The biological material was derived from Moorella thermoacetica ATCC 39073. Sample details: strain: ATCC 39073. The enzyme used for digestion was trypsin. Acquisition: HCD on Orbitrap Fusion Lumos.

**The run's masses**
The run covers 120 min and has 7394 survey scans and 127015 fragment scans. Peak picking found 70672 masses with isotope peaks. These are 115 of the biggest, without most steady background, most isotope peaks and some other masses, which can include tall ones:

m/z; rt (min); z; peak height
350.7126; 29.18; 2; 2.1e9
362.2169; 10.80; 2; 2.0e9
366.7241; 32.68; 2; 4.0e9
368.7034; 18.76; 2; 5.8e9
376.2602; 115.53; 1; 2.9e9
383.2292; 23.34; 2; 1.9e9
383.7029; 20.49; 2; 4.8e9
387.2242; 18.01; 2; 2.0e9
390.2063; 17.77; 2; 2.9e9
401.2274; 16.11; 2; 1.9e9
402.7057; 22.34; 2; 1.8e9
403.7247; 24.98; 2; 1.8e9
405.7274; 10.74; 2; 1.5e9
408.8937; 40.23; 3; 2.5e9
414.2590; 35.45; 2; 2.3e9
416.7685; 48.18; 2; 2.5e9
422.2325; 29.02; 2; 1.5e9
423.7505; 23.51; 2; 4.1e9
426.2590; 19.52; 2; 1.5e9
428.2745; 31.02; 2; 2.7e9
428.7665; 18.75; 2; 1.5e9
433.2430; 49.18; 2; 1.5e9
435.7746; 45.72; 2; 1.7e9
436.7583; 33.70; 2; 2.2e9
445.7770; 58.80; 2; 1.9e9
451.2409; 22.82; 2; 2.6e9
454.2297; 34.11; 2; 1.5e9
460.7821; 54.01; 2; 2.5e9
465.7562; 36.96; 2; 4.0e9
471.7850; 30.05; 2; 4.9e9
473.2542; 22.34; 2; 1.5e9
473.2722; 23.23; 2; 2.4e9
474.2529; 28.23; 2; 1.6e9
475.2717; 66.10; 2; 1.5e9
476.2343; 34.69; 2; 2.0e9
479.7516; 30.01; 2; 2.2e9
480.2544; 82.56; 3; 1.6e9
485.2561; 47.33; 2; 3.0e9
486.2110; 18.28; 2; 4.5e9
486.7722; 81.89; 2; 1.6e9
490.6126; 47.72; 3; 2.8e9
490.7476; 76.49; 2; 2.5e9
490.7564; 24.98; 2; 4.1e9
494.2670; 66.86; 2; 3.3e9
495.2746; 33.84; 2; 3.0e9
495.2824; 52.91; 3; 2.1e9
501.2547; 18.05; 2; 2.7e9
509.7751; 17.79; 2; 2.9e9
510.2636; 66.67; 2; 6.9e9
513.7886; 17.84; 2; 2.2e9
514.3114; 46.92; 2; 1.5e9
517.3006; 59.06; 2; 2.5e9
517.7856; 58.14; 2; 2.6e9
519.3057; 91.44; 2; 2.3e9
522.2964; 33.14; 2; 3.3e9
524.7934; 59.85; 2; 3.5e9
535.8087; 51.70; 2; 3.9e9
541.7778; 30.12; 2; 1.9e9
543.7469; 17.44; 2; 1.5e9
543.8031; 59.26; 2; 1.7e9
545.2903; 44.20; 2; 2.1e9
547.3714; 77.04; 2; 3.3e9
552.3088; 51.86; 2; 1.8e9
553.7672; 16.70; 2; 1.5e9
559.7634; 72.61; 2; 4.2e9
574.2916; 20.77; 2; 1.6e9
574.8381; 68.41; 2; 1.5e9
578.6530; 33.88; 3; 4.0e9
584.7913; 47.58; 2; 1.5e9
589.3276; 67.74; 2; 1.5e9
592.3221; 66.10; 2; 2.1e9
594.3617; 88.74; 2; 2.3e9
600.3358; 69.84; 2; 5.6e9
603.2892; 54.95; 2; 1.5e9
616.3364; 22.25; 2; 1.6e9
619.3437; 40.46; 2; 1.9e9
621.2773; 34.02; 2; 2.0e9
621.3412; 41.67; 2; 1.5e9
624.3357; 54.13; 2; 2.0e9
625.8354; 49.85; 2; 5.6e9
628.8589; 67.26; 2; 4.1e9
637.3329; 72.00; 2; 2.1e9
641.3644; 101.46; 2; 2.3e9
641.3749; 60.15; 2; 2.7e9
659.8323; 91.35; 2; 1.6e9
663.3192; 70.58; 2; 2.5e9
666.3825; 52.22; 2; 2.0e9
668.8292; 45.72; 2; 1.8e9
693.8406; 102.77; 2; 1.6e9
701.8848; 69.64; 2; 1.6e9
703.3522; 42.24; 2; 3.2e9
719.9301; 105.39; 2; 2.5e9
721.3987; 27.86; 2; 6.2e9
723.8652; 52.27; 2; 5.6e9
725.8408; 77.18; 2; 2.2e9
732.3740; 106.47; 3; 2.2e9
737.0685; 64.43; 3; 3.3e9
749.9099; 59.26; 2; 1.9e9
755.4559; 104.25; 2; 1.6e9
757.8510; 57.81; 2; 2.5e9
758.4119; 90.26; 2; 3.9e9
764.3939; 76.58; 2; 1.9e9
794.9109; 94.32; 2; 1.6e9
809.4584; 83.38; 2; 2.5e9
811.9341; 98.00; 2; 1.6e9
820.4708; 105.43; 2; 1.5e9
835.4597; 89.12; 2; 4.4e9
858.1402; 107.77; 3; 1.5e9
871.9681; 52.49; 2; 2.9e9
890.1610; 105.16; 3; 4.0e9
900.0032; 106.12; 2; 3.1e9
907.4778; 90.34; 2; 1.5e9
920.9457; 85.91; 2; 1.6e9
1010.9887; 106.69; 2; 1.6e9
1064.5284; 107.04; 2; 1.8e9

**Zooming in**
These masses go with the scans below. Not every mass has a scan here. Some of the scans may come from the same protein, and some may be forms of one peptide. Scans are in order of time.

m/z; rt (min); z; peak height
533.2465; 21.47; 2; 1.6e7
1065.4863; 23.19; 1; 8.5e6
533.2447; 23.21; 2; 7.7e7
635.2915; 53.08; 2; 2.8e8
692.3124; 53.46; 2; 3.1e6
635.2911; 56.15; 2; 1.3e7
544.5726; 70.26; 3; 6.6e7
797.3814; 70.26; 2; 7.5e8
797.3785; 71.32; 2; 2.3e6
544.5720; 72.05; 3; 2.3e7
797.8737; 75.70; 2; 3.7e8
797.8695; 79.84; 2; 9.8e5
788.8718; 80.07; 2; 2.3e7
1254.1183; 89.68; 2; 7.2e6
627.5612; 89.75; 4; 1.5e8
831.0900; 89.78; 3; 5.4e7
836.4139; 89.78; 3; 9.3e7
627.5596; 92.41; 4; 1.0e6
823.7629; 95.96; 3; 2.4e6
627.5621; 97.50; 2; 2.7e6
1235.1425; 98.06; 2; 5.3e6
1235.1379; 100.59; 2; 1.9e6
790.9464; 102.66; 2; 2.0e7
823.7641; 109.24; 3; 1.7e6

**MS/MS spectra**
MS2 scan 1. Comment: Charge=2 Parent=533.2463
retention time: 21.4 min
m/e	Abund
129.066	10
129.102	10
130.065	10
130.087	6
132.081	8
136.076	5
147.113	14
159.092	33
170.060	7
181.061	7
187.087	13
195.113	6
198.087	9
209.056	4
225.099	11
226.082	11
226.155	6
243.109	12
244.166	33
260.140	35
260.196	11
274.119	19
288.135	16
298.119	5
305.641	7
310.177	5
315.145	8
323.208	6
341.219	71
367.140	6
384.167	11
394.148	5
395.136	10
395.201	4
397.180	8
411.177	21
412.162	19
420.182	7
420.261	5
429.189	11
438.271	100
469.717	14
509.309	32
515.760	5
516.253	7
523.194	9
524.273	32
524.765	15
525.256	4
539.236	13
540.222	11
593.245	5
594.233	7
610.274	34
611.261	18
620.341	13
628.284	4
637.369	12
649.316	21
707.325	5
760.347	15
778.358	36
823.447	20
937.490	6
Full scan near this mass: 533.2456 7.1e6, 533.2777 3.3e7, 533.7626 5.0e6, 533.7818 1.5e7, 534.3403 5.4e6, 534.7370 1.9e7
Match: TWEDGSGSVK (favoured)
Fragment matches: 778.358 = y8, 260.140 = a2, 159.092 = imm(W), 649.316 = y7, 288.135 = b2, 760.347 = y8-H2O, 147.113 = y1, 129.102 = y1-H2O, 130.087 = y1-NH3

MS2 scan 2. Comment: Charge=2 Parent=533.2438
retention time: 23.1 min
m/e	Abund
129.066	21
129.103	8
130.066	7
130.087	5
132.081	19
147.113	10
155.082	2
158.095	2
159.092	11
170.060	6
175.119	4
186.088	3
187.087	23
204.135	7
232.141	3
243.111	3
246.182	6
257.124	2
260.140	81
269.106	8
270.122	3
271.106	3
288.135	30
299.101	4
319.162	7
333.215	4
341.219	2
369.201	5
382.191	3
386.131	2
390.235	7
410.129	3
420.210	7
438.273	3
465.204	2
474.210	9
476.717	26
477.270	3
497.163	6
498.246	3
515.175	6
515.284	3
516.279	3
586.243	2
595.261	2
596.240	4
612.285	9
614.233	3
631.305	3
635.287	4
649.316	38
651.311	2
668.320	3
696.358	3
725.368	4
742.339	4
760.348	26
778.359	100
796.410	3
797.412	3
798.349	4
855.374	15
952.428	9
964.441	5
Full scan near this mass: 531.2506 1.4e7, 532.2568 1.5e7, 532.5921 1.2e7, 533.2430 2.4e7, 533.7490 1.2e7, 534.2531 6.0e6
Match: TWEDGSGSVK (secure)
Fragment matches: 778.359 = y8, 260.140 = a2, 649.316 = y7, 288.135 = b2, 760.348 = y8-H2O, 159.092 = imm(W), 147.113 = y1, 474.210 = y9-NH3++, 129.103 = y1-H2O, 390.235 = y4, 246.182 = y2, 964.441 = y9, 130.087 = y1-NH3, 333.215 = y3, 516.279 = y6-H2O, 631.305 = y7-H2O, 270.122 = b2-H2O, 477.270 = y5

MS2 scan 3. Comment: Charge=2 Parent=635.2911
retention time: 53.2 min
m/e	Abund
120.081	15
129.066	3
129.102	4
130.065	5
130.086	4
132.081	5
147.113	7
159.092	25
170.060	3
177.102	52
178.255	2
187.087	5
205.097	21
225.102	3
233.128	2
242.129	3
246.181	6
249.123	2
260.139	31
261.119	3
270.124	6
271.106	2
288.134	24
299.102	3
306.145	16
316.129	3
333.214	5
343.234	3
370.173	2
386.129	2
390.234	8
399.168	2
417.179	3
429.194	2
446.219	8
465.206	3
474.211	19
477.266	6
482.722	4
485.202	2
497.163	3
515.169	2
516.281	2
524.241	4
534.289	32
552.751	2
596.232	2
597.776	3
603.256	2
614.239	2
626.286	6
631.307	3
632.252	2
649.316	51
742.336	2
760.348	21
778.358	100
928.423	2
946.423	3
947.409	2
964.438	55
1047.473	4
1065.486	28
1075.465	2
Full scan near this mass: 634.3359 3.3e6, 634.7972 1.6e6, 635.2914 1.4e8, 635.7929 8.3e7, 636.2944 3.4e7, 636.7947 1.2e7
Compared with scan 2, this peptide measures about 204.09 Da heavier. The peaks in common include that scan's y1, y2, y3, y4, y5, y7, y8 and y9.
Match: GFTWEDGSGSVK (secure)
Fragment matches: 778.358 = y8, 964.438 = y9, 177.102 = a2, 649.316 = y7, 534.289 = y6, 1065.486 = y10, 159.092 = imm(W), 288.134 = b3-H2O, 760.348 = y8-H2O, 205.097 = b2, 474.211 = b4-H2O, 306.145 = b3, 120.081 = imm(F), 390.234 = y4, 147.113 = y1, 626.286 = parent-H2O++, 246.181 = y2, 477.266 = y5, 187.087 = b2-H2O, 333.214 = y3, 482.722 = y9++, 524.241 = y10-H2O++, 130.086 = y1-NH3, 129.102 = y1-H2O, 1047.473 = y10-H2O, 946.423 = y9-H2O, 597.776 = y11-H2O++, 316.129 = internal WE, 631.307 = y7-H2O, 417.179 = internal TWE, 603.256 = b5-H2O, 516.281 = y6-H2O, 249.123 = internal FT, 947.409 = y9-NH3, 399.168 = internal TWE-H2O

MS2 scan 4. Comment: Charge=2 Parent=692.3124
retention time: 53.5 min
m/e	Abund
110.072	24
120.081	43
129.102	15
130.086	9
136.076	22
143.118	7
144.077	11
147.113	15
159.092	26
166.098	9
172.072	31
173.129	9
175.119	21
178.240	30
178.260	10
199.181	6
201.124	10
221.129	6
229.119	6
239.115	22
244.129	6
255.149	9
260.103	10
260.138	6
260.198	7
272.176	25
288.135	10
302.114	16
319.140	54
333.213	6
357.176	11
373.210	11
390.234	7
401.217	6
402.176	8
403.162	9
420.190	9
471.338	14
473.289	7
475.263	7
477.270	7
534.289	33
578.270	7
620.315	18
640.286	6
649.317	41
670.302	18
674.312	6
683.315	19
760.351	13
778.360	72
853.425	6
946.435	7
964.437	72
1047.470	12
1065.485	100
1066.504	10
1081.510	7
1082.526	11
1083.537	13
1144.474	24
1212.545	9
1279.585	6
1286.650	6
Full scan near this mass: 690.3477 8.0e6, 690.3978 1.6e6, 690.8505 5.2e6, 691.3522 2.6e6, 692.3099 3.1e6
Relative to scan 3, this peptide measures about 114.04 Da heavier. Shared peaks include that scan's y3, y4, y5, y6, y7, y8, y9 and y10. Shifted by that mass: that scan's b2 to 319.140 (b3 here), b3 to 420.190 (b4 here).
Match: NGFTWEDGSGSVK (secure)
Fragment matches: 1065.485 = y10, 778.360 = y8, 964.437 = y9, 319.140 = b3, 120.081 = imm(F), 649.317 = y7, 534.289 = y6, 172.072 = b2, 159.092 = imm(W), 683.315 = parent-H2O++, 302.114 = b3-NH3, 129.102 = y1-H2O, 147.113 = y1, 760.351 = y8-H2O, 1047.470 = y10-H2O, 373.210 = y4-NH3, 144.077 = a2, 288.135 = internal TW, 1212.545 = y11, 403.162 = b4-NH3, 420.190 = b4, 130.086 = y1-NH3, 402.176 = b4-H2O, 390.234 = y4, 477.270 = y5, 946.435 = y9-H2O, 244.129 = internal GSV, 260.138 = internal TW-CO, 333.213 = y3

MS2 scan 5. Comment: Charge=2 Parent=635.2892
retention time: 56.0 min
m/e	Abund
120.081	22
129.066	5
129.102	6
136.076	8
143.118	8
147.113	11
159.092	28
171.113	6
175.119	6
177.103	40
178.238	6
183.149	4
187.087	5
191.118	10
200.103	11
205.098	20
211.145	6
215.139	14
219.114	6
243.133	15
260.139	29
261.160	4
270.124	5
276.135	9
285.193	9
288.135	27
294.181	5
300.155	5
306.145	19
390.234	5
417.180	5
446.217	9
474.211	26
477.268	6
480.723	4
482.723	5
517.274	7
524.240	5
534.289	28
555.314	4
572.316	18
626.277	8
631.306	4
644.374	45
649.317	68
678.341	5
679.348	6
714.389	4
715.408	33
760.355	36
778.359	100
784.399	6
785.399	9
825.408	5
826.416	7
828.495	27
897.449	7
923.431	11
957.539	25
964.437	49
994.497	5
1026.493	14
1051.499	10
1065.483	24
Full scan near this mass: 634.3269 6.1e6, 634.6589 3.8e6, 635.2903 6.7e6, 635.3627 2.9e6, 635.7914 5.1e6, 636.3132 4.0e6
The same precursor as scan 3, but 3 min later. The peaks in common include scan 3's y4, y5, y6, y7, y8, y9, y9++ and y10.
Match: GFTWEDGSGSVK (secure)
Fragment matches: 778.359 = y8, 649.317 = y7, 964.437 = y9, 177.103 = a2, 760.355 = y8-H2O, 159.092 = imm(W), 534.289 = y6, 288.135 = b3-H2O, 474.211 = b4-H2O, 1065.483 = y10, 120.081 = imm(F), 205.098 = b2, 306.145 = b3, 147.113 = y1, 129.102 = y1-H2O, 477.268 = y5, 187.087 = b2-H2O, 482.723 = y9++, 524.240 = y10-H2O++, 417.180 = internal TWE, 390.234 = y4, 631.306 = y7-H2O

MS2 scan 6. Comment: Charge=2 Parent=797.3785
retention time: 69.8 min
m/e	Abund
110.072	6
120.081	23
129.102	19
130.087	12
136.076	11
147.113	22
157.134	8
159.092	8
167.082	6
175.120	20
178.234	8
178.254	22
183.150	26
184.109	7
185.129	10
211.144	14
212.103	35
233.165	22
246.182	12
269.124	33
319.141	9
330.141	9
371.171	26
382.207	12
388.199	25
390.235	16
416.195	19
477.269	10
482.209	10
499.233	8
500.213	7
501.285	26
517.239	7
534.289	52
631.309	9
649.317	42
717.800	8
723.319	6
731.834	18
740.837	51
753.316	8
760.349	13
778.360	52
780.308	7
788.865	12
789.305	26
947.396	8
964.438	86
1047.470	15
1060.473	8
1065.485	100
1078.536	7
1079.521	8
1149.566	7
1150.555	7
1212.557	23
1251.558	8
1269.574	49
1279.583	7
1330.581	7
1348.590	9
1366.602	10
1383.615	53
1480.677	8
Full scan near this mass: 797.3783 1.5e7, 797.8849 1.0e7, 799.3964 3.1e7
Compared with scan 4, this peptide measures about 210.13 Da heavier. The peaks in common include that scan's y4, y5, y6, y7, y8, y9, y10 and y11. Shifted by that mass: that scan's b2 to 382.207 (b4 here).
Match: LPNGFTWEDGSGSVK (secure)
Fragment matches: 1065.485 = y10, 964.438 = y9, 1383.615 = y13, 778.360 = y8, 534.289 = y6, 740.837 = y14++, 1269.574 = y12, 649.317 = y7, 212.103 = internal PN, 269.124 = internal PNG, 183.150 = a2, 120.081 = imm(F), 1212.557 = y11, 147.113 = y1, 129.102 = y1-H2O, 416.195 = internal PNGF, 731.834 = y14-H2O++, 390.235 = y4, 1047.470 = y10-H2O, 211.144 = b2, 760.349 = y8-H2O, 130.087 = y1-NH3, 788.865 = parent-NH3++, 382.207 = b4, 246.182 = y2, 477.269 = y5, 1366.602 = y13-NH3, 1348.590 = b13, 631.309 = y7-H2O, 319.141 = internal NGF, 159.092 = imm(W), 1480.677 = y14, 1060.473 = b9, 1251.558 = y12-H2O, 184.109 = internal PN-CO, 1330.581 = b13-H2O, 517.239 = internal PNGFT

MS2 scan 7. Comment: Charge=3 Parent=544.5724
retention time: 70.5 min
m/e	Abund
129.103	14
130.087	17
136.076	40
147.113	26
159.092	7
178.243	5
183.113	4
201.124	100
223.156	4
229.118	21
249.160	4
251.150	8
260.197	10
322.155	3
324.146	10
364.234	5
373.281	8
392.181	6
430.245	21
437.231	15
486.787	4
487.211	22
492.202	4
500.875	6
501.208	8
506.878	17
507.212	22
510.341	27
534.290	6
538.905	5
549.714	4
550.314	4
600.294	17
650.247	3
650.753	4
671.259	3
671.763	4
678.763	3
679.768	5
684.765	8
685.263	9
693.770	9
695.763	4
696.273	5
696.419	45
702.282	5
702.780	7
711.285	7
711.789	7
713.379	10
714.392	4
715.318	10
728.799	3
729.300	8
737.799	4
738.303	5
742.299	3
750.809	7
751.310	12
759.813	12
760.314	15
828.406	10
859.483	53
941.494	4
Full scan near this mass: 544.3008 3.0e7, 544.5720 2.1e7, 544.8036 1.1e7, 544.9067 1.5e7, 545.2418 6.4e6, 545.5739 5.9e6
Match: LPNGFTWEDGSGSVK with a calcium ion in place of two protons (+37.947 Da) (unlocalised) (uncertain)
Fragment matches: 147.113 = y1, 507.212 = y14+++ M+1, 506.878 = y14+++, 130.087 = y1-NH3, 760.314 = y14++ M+1, 129.103 = y1-H2O, 751.310 = y14-NH3++, 759.813 = y14++, 711.789 = y13++ M+1, 711.285 = y13++, 750.809 = y14-H2O++, 159.092 = imm(W), 702.780 = y13-NH3++, 534.290 = y6, 702.282 = y13-H2O++, 538.905 = parent-NH3+++

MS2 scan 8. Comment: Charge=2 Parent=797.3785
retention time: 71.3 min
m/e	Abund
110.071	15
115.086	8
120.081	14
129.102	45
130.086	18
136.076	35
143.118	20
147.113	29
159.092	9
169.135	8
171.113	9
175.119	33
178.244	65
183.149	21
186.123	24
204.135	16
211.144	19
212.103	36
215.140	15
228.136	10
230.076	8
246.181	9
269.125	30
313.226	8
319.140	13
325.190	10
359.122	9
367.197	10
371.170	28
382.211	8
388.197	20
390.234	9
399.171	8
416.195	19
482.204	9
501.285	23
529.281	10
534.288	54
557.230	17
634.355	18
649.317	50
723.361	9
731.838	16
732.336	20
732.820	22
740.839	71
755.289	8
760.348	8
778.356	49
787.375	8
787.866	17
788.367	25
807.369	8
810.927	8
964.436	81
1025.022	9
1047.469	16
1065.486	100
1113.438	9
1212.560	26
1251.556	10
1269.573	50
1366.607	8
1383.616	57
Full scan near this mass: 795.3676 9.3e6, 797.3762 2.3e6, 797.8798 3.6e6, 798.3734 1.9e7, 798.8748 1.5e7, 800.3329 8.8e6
Same precursor as scan 6. The peaks in common include that scan's y7, y8, y9, y10, y11, y12, y13 and y14++.
Match: LPNGFTWEDGSGSVK (secure)
Fragment matches: 1065.486 = y10, 964.436 = y9, 740.839 = y14++, 1383.616 = y13, 534.288 = y6, 1269.573 = y12, 649.317 = y7, 778.356 = y8, 129.102 = y1-H2O, 212.103 = internal PN, 269.125 = internal PNG, 147.113 = y1, 1212.560 = y11, 501.285 = a5, 183.149 = a2, 732.336 = y14-H2O++ M+1, 211.144 = b2, 416.195 = internal PNGF, 130.086 = y1-NH3, 1047.469 = y10-H2O, 731.838 = y14-H2O++, 120.081 = imm(F), 319.140 = internal NGF, 325.190 = b3, 529.281 = b5, 1251.556 = y12-H2O, 159.092 = imm(W), 390.234 = y4, 246.181 = y2, 760.348 = y8-H2O, 382.211 = b4

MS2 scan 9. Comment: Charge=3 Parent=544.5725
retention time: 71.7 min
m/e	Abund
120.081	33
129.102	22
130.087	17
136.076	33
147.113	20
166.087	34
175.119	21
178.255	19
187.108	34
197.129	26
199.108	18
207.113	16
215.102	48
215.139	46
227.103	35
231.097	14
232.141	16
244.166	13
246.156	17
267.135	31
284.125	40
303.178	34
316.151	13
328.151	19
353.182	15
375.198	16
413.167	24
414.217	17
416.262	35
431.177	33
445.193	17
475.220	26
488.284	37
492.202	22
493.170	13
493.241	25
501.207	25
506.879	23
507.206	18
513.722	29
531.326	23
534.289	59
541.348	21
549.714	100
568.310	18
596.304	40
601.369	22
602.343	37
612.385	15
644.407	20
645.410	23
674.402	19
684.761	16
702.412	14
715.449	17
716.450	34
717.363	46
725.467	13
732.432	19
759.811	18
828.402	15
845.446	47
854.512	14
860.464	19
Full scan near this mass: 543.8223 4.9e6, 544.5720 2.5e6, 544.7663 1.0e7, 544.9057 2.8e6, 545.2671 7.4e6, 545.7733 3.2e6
Match: LPNGFTWEDGSGSVK plus a potassium ion in place of a proton (+37.956 Da), site not determined (outside chance)
Fragment matches: 534.289 = y6, 187.108 = y4-NH3++, 120.081 = imm(F), 506.879 = y14+++, 129.102 = y1-H2O, 147.113 = y1, 759.811 = y14++, 130.087 = y1-NH3, 316.151 = y7-H2O++

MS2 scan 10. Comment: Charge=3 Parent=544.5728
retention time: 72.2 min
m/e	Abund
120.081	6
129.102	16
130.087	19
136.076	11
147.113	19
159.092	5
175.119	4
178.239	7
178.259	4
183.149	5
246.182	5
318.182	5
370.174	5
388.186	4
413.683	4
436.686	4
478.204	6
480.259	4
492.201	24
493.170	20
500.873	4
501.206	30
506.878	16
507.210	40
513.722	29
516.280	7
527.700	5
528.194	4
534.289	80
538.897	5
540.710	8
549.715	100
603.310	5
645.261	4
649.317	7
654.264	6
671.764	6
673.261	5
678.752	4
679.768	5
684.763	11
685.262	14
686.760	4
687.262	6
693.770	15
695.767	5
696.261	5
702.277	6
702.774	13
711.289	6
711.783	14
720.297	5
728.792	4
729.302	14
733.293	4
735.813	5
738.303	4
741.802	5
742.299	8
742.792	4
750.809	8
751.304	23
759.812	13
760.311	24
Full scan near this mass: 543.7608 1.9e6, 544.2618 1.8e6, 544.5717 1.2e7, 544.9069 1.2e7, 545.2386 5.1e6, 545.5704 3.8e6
Compared with scan 6, the neutral mass is about 37.95 Da heavier. The peaks in common include scan 6's y1, y2 and y6. Shifted by that mass, divided by the ion's charge: that scan's y7 to 687.262, y14++ to 759.812.
Match: LPNGFTWEDGSGSVK with a calcium ion in place of two protons (+37.947 Da); the site is not settled (probable)
Fragment matches: 534.289 = y6, 751.304 = y14-NH3++, 130.087 = y1-NH3, 147.113 = y1, 506.878 = y14+++, 129.102 = y1-H2O, 702.774 = y13-NH3++, 759.812 = y14++, 750.809 = y14-H2O++, 516.280 = y6-H2O, 120.081 = imm(F), 687.262 = y7, 711.289 = y13++, 654.264 = y12++, 702.277 = y13-H2O++, 183.149 = a2, 159.092 = imm(W), 246.182 = y2, 538.897 = parent-NH3+++, 645.261 = y12-H2O++

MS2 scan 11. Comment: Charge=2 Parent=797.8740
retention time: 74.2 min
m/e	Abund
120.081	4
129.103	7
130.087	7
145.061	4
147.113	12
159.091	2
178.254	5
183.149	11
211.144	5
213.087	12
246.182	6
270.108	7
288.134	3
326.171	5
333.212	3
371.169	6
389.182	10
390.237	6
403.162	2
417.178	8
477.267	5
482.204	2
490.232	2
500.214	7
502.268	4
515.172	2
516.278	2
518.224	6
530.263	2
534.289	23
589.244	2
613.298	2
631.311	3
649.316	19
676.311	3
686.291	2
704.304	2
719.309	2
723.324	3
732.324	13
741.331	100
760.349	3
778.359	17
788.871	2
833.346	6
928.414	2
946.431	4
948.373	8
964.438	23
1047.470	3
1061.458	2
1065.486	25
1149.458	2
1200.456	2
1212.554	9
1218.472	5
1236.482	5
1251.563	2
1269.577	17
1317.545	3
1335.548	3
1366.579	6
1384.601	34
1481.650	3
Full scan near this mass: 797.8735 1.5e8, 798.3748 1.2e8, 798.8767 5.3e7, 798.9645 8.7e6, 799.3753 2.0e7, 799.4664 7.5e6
Relative to scan 6, this peptide measures about 0.99 Da heavier. The peaks in common include that scan's y5, y6, y7, y8, y9, y10, y11 and y12. Moved by the same mass, divided by the ion's charge: that scan's b9 to 1061.458, y13 to 1384.601, y14 to 1481.650, y14++ to 741.331.
Match: LPN[Deamidated]GFTWEDGSGSVK (secure)
Fragment matches: 741.331 = y14++, 1384.601 = y13, 1065.486 = y10, 534.289 = y6, 964.438 = y9, 649.316 = y7, 1269.577 = y12, 778.359 = y8, 732.324 = y14-H2O++, 147.113 = y1, 213.087 = internal PN[Deamidated], 183.149 = a2, 1212.554 = y11, 417.178 = internal TWE, 130.087 = y1-NH3, 129.103 = y1-H2O, 270.108 = internal PN[Deamidated]G, 246.182 = y2, 518.224 = internal PN[Deamidated]GFT, 390.237 = y4, 211.144 = b2, 326.171 = b3, 477.267 = y5, 502.268 = a5, 145.061 = internal GS, 120.081 = imm(F), 946.431 = b8, 1481.650 = y14, 760.349 = y8-H2O, 1047.470 = y10-H2O, 631.311 = b6, 333.212 = y3, 288.134 = internal TW, 788.871 = parent-H2O++, 704.304 = internal PN[Deamidated]GFTW, 1061.458 = b9, 530.263 = b5, 159.091 = imm(W), 613.298 = b6-H2O, 1251.563 = y12-H2O, 928.414 = b8-H2O, 516.278 = y6-H2O

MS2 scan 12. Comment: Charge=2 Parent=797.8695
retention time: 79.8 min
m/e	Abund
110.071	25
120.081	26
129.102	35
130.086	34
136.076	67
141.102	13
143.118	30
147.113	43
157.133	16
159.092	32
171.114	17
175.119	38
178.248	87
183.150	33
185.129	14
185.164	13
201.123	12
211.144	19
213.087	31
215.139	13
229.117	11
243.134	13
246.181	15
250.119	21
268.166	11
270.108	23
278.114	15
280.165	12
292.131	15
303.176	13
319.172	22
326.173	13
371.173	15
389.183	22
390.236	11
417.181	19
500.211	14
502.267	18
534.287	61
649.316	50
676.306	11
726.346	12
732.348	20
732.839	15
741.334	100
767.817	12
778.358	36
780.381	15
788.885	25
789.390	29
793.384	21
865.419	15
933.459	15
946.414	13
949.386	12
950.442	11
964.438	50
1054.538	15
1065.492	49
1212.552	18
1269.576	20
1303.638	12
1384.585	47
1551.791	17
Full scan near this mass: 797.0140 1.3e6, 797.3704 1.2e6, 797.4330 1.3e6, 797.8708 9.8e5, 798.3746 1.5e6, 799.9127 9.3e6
Same precursor as scan 11, but 6 min later. Recurring here: scan 11's y7, y8, y9, y10, y11, y12, y13 and y14++.
Match: LPN[Deamidated]GFTWEDGSGSVK (secure)
Fragment matches: 741.334 = y14++, 534.287 = y6, 964.438 = y9, 649.316 = y7, 1065.492 = y10, 1384.585 = y13, 147.113 = y1, 778.358 = y8, 129.102 = y1-H2O, 130.086 = y1-NH3, 183.150 = a2, 159.092 = imm(W), 213.087 = internal PN[Deamidated], 120.081 = imm(F), 270.108 = internal PN[Deamidated]G, 1269.576 = y12, 417.181 = internal TWE, 211.144 = b2, 1212.552 = y11, 246.181 = y2, 326.173 = b3, 390.236 = y4

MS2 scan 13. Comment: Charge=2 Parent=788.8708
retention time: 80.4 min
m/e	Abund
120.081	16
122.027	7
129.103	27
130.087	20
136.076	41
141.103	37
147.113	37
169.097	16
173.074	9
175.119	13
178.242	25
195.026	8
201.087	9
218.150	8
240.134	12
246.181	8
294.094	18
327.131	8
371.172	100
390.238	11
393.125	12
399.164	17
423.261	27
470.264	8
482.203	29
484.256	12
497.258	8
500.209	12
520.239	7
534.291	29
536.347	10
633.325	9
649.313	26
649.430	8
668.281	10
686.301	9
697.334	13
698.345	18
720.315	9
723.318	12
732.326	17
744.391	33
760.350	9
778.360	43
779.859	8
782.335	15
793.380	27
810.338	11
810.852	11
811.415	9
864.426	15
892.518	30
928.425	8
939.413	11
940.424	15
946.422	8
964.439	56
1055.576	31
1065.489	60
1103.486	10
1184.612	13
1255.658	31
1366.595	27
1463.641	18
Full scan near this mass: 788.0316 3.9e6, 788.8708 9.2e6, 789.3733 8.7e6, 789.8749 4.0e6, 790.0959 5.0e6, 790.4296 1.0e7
Relative to scan 6, the neutral mass is about 17.02 Da lighter. Recurring here: that scan's y1, y2, y4, y6, y7, y8, y9 and y10. Shifted by that mass, divided by the ion's charge: that scan's y13 to 1366.595, y14 to 1463.641, y14++ to 732.326.
Match: LPN[Ammonia-loss]GFTWEDGSGSVK (favoured)
Fragment matches: 1065.489 = y10, 964.439 = y9, 778.360 = y8, 147.113 = y1, 534.291 = y6, 1366.595 = y13, 129.103 = y1-H2O, 649.313 = y7, 130.087 = y1-NH3, 1463.641 = y14, 732.326 = y14++, 399.164 = internal PN[Ammonia-loss]GF, 120.081 = imm(F), 723.318 = y14-H2O++, 390.238 = y4, 760.350 = y8-H2O, 779.859 = parent-H2O++, 946.422 = y9-H2O, 928.425 = b8, 246.181 = y2

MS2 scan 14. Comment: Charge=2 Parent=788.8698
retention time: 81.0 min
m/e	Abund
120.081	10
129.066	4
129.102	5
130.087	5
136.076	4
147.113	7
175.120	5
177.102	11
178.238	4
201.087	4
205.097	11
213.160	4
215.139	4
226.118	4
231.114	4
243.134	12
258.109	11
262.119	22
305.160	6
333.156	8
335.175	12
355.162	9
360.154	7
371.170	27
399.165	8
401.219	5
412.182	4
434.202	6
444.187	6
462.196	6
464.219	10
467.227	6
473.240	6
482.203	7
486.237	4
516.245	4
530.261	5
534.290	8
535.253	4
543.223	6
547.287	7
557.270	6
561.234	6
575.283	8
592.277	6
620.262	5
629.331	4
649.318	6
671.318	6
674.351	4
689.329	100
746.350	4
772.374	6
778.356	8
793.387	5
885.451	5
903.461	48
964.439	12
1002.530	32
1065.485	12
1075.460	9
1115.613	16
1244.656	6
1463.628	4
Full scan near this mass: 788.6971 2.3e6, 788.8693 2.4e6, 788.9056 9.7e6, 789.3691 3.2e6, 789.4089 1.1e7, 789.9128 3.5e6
Match: LPN[Ammonia-loss]GFTWEDGSGSVK (outside chance)
Fragment matches: 1065.485 = y10, 964.439 = y9, 120.081 = imm(F), 778.356 = y8, 534.290 = y6, 147.113 = y1, 649.318 = y7, 130.087 = y1-NH3, 129.102 = y1-H2O, 1463.628 = y14

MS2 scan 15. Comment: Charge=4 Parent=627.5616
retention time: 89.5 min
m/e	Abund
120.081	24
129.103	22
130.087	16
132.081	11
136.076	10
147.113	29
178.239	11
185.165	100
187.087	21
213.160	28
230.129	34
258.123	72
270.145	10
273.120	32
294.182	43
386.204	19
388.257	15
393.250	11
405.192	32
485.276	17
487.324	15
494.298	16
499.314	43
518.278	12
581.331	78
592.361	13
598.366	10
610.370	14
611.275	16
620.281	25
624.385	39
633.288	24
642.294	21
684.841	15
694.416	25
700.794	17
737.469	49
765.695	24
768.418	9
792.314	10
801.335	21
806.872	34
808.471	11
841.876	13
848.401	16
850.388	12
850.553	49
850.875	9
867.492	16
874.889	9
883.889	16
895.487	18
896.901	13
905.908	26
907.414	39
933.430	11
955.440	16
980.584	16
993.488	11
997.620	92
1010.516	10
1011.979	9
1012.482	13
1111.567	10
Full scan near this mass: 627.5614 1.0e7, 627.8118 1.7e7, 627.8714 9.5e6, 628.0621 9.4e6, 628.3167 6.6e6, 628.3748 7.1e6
Match: LVSGQLVDSSGTTITDSNISTVFK and a calcium ion in place of two protons (+37.947 Da), position not fixed by the fragments (probable)
Fragment matches: 185.165 = a2, 581.331 = y5, 294.182 = y2, 273.120 = internal SGQ, 147.113 = y1, 213.160 = b2, 905.908 = y17++, 694.416 = y6, 120.081 = imm(F), 129.103 = y1-H2O, 386.204 = internal SGQL, 895.487 = y8, 485.276 = b5, 494.298 = y4, 130.087 = y1-NH3, 955.440 = y18++, 896.901 = y17-H2O++, 1012.482 = y19++ M+1, 393.250 = y3, 993.488 = y9-NH3, 1010.516 = y9, 1111.567 = y10, 1011.979 = y19++

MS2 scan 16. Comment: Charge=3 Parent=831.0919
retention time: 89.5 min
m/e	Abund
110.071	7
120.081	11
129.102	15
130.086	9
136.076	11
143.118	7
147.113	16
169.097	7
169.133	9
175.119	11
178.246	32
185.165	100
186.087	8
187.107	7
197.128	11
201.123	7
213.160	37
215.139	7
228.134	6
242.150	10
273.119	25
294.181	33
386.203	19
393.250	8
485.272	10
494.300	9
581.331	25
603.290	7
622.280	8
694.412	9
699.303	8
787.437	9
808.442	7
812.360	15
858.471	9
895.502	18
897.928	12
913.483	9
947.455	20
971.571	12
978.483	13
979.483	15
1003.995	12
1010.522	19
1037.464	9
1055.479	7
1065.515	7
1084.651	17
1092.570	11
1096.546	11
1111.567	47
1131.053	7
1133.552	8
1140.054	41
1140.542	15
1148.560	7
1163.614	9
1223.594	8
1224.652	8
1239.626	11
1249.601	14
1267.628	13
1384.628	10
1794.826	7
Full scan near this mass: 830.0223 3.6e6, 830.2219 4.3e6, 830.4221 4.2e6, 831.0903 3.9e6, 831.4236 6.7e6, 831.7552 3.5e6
Compared with scan 15, this peptide measures about 15.96 Da lighter. Recurring here: that scan's y2, y3, y4, y5, y6, y8, y9 and y10. Shifted by that mass, divided by the ion's charge: scan 15's y17++ to 897.928, y18++ to 947.455, y19++ to 1003.995.
Match: LVSGQLVDSSGTTITDSNISTVFK with a sodium ion in place of a proton (+21.982 Da); the site is not settled (probable)
Fragment matches: 185.165 = a2, 1111.567 = y10, 1140.054 = y22++, 213.160 = b2, 294.181 = y2, 581.331 = y5, 273.119 = internal SGQ, 947.455 = y18++, 386.203 = internal SGQL, 1010.522 = y9, 895.502 = y8, 147.113 = y1, 129.102 = y1-H2O, 1249.601 = b13-H2O, 1267.628 = b13, 1003.995 = y19++, 897.928 = y17++, 197.128 = y3++, 1239.626 = a13, 120.081 = imm(F), 1096.546 = y21++, 485.272 = b5, 242.150 = internal QL, 494.300 = y4, 130.086 = y1-NH3, 694.412 = y6, 186.087 = internal GQ, 1224.652 = y11, 393.250 = y3, 808.442 = y7, 1131.053 = y22-H2O++, 169.097 = internal VS-H2O, 201.123 = internal IS, 215.139 = internal TI, 1065.515 = b11, 1148.560 = b12-H2O, 1794.826 = y17, 187.107 = internal VS, 228.134 = internal NI

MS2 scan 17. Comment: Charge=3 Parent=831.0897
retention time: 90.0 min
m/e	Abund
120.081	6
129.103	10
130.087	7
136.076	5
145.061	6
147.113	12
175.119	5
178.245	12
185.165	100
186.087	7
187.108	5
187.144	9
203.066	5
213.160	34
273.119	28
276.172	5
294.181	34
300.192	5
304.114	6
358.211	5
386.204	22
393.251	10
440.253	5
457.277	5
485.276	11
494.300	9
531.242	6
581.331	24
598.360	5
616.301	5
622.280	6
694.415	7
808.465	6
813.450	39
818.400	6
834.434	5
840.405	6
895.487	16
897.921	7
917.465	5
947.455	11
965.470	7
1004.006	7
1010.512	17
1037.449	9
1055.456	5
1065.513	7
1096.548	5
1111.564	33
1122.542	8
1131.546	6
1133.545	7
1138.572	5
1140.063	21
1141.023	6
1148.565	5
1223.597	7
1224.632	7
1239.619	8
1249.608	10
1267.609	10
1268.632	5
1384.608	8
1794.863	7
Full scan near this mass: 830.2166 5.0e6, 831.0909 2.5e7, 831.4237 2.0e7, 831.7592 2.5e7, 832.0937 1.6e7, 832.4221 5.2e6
Match: no peptide assigned

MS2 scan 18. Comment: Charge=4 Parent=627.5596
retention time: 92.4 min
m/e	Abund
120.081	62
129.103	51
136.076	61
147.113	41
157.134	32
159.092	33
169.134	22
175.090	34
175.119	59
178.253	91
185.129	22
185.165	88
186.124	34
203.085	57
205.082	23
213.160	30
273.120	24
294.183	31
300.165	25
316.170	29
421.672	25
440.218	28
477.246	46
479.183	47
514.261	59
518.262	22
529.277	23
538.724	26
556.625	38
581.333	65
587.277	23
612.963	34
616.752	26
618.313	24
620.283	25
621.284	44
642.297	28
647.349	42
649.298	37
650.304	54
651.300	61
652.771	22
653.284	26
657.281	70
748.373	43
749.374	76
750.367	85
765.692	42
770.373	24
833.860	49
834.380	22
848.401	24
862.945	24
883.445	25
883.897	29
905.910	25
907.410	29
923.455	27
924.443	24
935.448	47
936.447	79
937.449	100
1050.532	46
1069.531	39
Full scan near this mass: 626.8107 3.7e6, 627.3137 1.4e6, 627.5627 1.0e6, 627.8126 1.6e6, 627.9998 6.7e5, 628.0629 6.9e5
Match: LVSGQLVDSSGTTITDSNISTVFK, carrying a calcium ion in place of two protons (+37.947 Da) at an undetermined site (uncertain)
Fragment matches: 185.165 = a2, 581.333 = y5, 120.081 = imm(F), 129.103 = y1-H2O, 147.113 = y1, 294.183 = y2, 213.160 = b2, 905.910 = y17++

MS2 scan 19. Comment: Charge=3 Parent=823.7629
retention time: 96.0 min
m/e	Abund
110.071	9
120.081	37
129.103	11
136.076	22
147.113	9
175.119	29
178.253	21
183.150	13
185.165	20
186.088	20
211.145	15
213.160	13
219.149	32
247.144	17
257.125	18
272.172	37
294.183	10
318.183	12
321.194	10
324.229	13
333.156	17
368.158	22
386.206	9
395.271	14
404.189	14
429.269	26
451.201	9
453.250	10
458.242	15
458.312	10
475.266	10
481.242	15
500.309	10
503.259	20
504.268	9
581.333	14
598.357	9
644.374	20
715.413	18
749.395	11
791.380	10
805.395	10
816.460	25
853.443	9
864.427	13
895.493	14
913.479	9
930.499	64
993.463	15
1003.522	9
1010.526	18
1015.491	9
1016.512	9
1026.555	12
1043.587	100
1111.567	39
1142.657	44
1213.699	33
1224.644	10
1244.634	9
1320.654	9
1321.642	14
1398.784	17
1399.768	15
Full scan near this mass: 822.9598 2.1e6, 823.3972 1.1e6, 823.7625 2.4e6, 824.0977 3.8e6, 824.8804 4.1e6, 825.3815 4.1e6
Against scan 16, the neutral mass is about 21.99 Da lighter. Recurring here: scan 16's b2, y1, y2, y5, y8, y9, y10 and y11.
Match: LVSGQLVDSSGTTITDSNISTVFK (probable)
Fragment matches: 1111.567 = y10, 120.081 = imm(F), 185.165 = a2, 1010.526 = y9, 895.493 = y8, 581.333 = y5, 213.160 = b2, 129.103 = y1-H2O, 294.183 = y2, 1224.644 = y11, 147.113 = y1, 598.357 = b6

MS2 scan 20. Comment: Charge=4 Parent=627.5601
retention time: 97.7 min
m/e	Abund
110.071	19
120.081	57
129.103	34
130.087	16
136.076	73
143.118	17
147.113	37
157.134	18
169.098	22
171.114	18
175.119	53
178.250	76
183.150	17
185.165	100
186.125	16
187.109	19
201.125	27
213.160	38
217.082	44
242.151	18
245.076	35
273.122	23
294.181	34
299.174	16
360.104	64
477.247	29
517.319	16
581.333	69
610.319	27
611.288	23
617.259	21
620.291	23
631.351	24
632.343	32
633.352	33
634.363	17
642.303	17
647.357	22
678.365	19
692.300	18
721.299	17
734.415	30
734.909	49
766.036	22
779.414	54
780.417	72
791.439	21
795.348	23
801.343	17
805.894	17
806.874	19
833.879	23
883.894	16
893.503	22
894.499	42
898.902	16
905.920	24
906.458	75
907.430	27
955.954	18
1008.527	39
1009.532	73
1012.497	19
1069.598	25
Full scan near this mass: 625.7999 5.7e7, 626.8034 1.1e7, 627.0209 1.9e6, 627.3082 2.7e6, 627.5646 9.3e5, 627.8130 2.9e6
Match: LVSGQLVDSSGTTITDSNISTVFK, carrying a potassium ion in place of a proton (+37.956 Da) at an undetermined site (uncertain)
Fragment matches: 185.165 = a2, 581.333 = y5, 120.081 = imm(F), 213.160 = b2, 147.113 = y1, 129.103 = y1-H2O, 294.181 = y2, 905.920 = y17++, 791.439 = y7-NH3, 130.087 = y1-NH3

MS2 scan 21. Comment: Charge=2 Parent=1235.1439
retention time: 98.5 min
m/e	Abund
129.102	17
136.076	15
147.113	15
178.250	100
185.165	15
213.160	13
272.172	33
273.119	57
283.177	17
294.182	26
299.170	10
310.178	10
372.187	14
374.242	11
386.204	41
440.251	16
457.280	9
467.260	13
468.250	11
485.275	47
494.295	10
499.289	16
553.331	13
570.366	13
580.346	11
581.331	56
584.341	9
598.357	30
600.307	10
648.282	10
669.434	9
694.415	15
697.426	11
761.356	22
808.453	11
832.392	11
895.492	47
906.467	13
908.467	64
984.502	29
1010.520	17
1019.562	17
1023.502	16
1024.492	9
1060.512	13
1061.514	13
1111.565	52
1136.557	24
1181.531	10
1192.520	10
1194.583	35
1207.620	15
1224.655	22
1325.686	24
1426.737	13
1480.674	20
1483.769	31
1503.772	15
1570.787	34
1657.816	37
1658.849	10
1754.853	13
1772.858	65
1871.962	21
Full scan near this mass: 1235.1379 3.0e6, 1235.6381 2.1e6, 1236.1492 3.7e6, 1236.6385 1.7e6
Same neutral mass as scan 19, in a different charge state, but 3 min later. Recurring here: that scan's b6, y1, y2, y5, y8, y9, y10 and y11.
Match: LVSGQLVDSSGTTITDSNISTVFK (secure)
Fragment matches: 1772.858 = y17, 273.119 = internal SGQ, 581.331 = y5, 1111.565 = y10, 485.275 = b5, 895.492 = y8, 386.204 = internal SGQL, 1657.816 = y16, 1570.787 = y15, 1483.769 = y14, 598.357 = b6, 984.502 = y19-NH3++, 294.182 = y2, 1325.686 = y12, 1224.655 = y11, 1010.520 = y9, 129.102 = y1-H2O, 1207.620 = y11-NH3, 185.165 = a2, 694.415 = y6, 147.113 = y1, 372.187 = internal VSGQ, 213.160 = b2, 570.366 = a6, 1426.737 = y13, 467.260 = b5-H2O, 1754.853 = y17-H2O, 697.426 = b7, 580.346 = b6-H2O, 808.453 = y7, 468.250 = b5-NH3, 494.295 = y4, 299.170 = internal GQL, 457.280 = a5, 669.434 = a7

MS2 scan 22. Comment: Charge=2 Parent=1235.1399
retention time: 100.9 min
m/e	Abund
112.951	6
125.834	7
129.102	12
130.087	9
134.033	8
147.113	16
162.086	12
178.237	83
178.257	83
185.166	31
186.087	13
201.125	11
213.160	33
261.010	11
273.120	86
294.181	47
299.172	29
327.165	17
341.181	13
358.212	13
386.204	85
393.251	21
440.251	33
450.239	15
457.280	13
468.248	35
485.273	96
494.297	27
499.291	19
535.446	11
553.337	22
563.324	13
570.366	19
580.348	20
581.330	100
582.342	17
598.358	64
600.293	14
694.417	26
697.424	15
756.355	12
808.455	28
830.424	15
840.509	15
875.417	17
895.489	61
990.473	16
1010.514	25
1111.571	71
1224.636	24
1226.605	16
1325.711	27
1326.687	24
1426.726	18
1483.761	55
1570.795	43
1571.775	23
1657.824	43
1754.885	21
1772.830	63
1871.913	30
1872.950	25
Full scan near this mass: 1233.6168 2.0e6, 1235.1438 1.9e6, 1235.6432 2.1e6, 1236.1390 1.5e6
Same neutral mass as scan 19, at another charge, but 5 min later. Recurring here: scan 19's b6, y1, y2, y5, y8, y9, y10 and y11.
Match: LVSGQLVDSSGTTITDSNISTVFK (secure)
Fragment matches: 581.330 = y5, 485.273 = b5, 273.120 = internal SGQ, 386.204 = internal SGQL, 1111.571 = y10, 598.358 = b6, 1772.830 = y17, 895.489 = y8, 1483.761 = y14, 294.181 = y2, 1570.795 = y15, 1657.824 = y16, 468.248 = b5-NH3, 213.160 = b2, 185.166 = a2, 1871.913 = y18, 299.172 = internal GQL, 808.455 = y7, 494.297 = y4, 1325.711 = y12, 694.417 = y6, 1010.514 = y9, 1224.636 = y11, 393.251 = y3, 580.348 = b6-H2O, 1426.726 = y13, 147.113 = y1, 697.424 = b7, 186.087 = internal GQ, 563.324 = y5-H2O, 457.280 = a5, 129.102 = y1-H2O, 201.125 = internal IS, 130.087 = y1-NH3

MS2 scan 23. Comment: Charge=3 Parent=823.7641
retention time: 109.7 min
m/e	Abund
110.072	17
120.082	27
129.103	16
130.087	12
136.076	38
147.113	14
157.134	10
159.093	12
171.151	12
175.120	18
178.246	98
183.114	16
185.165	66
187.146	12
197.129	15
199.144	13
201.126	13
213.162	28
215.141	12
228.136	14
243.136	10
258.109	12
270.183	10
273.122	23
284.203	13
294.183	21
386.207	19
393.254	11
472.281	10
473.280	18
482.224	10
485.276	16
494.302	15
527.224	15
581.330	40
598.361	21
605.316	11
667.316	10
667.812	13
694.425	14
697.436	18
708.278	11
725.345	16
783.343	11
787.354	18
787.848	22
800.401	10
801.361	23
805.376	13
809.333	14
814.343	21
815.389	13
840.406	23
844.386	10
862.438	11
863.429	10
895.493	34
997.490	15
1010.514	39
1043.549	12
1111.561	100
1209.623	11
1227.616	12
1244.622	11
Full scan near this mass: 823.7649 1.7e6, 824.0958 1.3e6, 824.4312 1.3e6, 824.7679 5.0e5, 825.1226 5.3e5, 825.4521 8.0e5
The same neutral mass as scan 21, at another charge, but 11 min later. The peaks in common include scan 21's y1, y2, y4, y5, y6, y8, y9 and y10.
Match: LVSGQLVDSSGTTITDSNISTVFK (secure)
Fragment matches: 1111.561 = y10, 185.165 = a2, 581.330 = y5, 1010.514 = y9, 895.493 = y8, 213.162 = b2, 120.082 = imm(F), 273.122 = internal SGQ, 598.361 = b6, 294.183 = y2, 386.207 = internal SGQL, 697.436 = b7, 183.114 = internal IS-H2O, 485.276 = b5, 129.103 = y1-H2O, 197.129 = y3++, 494.302 = y4, 228.136 = internal NI, 147.113 = y1, 694.425 = y6, 201.126 = internal IS, 215.141 = internal TI, 130.087 = y1-NH3, 187.146 = internal TI-CO, 1043.549 = b11, 1227.616 = b13-H2O, 393.254 = y3

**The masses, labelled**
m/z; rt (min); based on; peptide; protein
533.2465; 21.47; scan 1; TWEDGSGSVK (uncertain); Copper amine oxidase-like protein (Q2RG10), if the peptide is right
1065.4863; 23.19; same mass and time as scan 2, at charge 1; TWEDGSGSVK; Copper amine oxidase-like protein (Q2RG10)
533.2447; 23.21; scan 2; TWEDGSGSVK; Copper amine oxidase-like protein (Q2RG10)
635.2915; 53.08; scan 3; GFTWEDGSGSVK; Copper amine oxidase-like protein (Q2RG10)
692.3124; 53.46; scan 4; NGFTWEDGSGSVK; Copper amine oxidase-like protein (Q2RG10)
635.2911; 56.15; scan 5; GFTWEDGSGSVK; Copper amine oxidase-like protein (Q2RG10)
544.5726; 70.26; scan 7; LPNGFTWEDGSGSVK and a calcium ion in place of two protons (+37.947 Da), position not fixed by the fragments (only a guess); Copper amine oxidase-like protein (Q2RG10), if the peptide is right
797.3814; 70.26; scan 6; LPNGFTWEDGSGSVK; Copper amine oxidase-like protein (Q2RG10)
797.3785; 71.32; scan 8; LPNGFTWEDGSGSVK; Copper amine oxidase-like protein (Q2RG10)
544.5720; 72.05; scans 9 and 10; LPNGFTWEDGSGSVK + a calcium ion in place of two protons (+37.947 Da) (site open); Copper amine oxidase-like protein (Q2RG10)
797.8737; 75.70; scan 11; LPN[Deamidated]GFTWEDGSGSVK; Copper amine oxidase-like protein (Q2RG10)
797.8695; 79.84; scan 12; LPN[Deamidated]GFTWEDGSGSVK; Copper amine oxidase-like protein (Q2RG10)
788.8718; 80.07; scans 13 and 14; LPN[Ammonia-loss]GFTWEDGSGSVK (uncertain); Copper amine oxidase-like protein (Q2RG10), if the peptide is right
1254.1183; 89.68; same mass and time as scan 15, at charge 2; LVSGQLVDSSGTTITDSNISTVFK plus a calcium ion in place of two protons (+37.947 Da), site not determined; Copper amine oxidase-like protein (Q2RG10)
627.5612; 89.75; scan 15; LVSGQLVDSSGTTITDSNISTVFK plus a calcium ion in place of two protons (+37.947 Da), site not determined; Copper amine oxidase-like protein (Q2RG10)
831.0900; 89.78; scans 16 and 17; LVSGQLVDSSGTTITDSNISTVFK with a sodium ion in place of a proton (+21.982 Da); the site is not settled; Copper amine oxidase-like protein (Q2RG10)
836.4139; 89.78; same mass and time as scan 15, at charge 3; LVSGQLVDSSGTTITDSNISTVFK with a calcium ion in place of two protons (+37.947 Da); the site is not settled; Copper amine oxidase-like protein (Q2RG10)
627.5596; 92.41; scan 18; LVSGQLVDSSGTTITDSNISTVFK plus a calcium ion in place of two protons (+37.947 Da), site not determined (only a guess); Copper amine oxidase-like protein (Q2RG10), if the peptide is right
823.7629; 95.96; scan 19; LVSGQLVDSSGTTITDSNISTVFK; Copper amine oxidase-like protein (Q2RG10)
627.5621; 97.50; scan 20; LVSGQLVDSSGTTITDSNISTVFK + a potassium ion in place of a proton (+37.956 Da) (site open) (only a guess); Copper amine oxidase-like protein (Q2RG10), if the peptide is right
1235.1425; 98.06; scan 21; LVSGQLVDSSGTTITDSNISTVFK; Copper amine oxidase-like protein (Q2RG10)
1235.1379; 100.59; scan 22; LVSGQLVDSSGTTITDSNISTVFK; Copper amine oxidase-like protein (Q2RG10)
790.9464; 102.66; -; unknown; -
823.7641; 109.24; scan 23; LVSGQLVDSSGTTITDSNISTVFK; Copper amine oxidase-like protein (Q2RG10)

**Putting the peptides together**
- Scans 2, 3, 4, 5, 6, 8, 10, 11, 12, 15, 16, 19, 21, 22 and 23: 5 peptides of Copper amine oxidase-like protein (Moth_2343, Q2RG10). These scans cover residues 213-251 of its 751 residues. Scans 1, 7, 9, 13, 14, 18 and 20 may belong here too.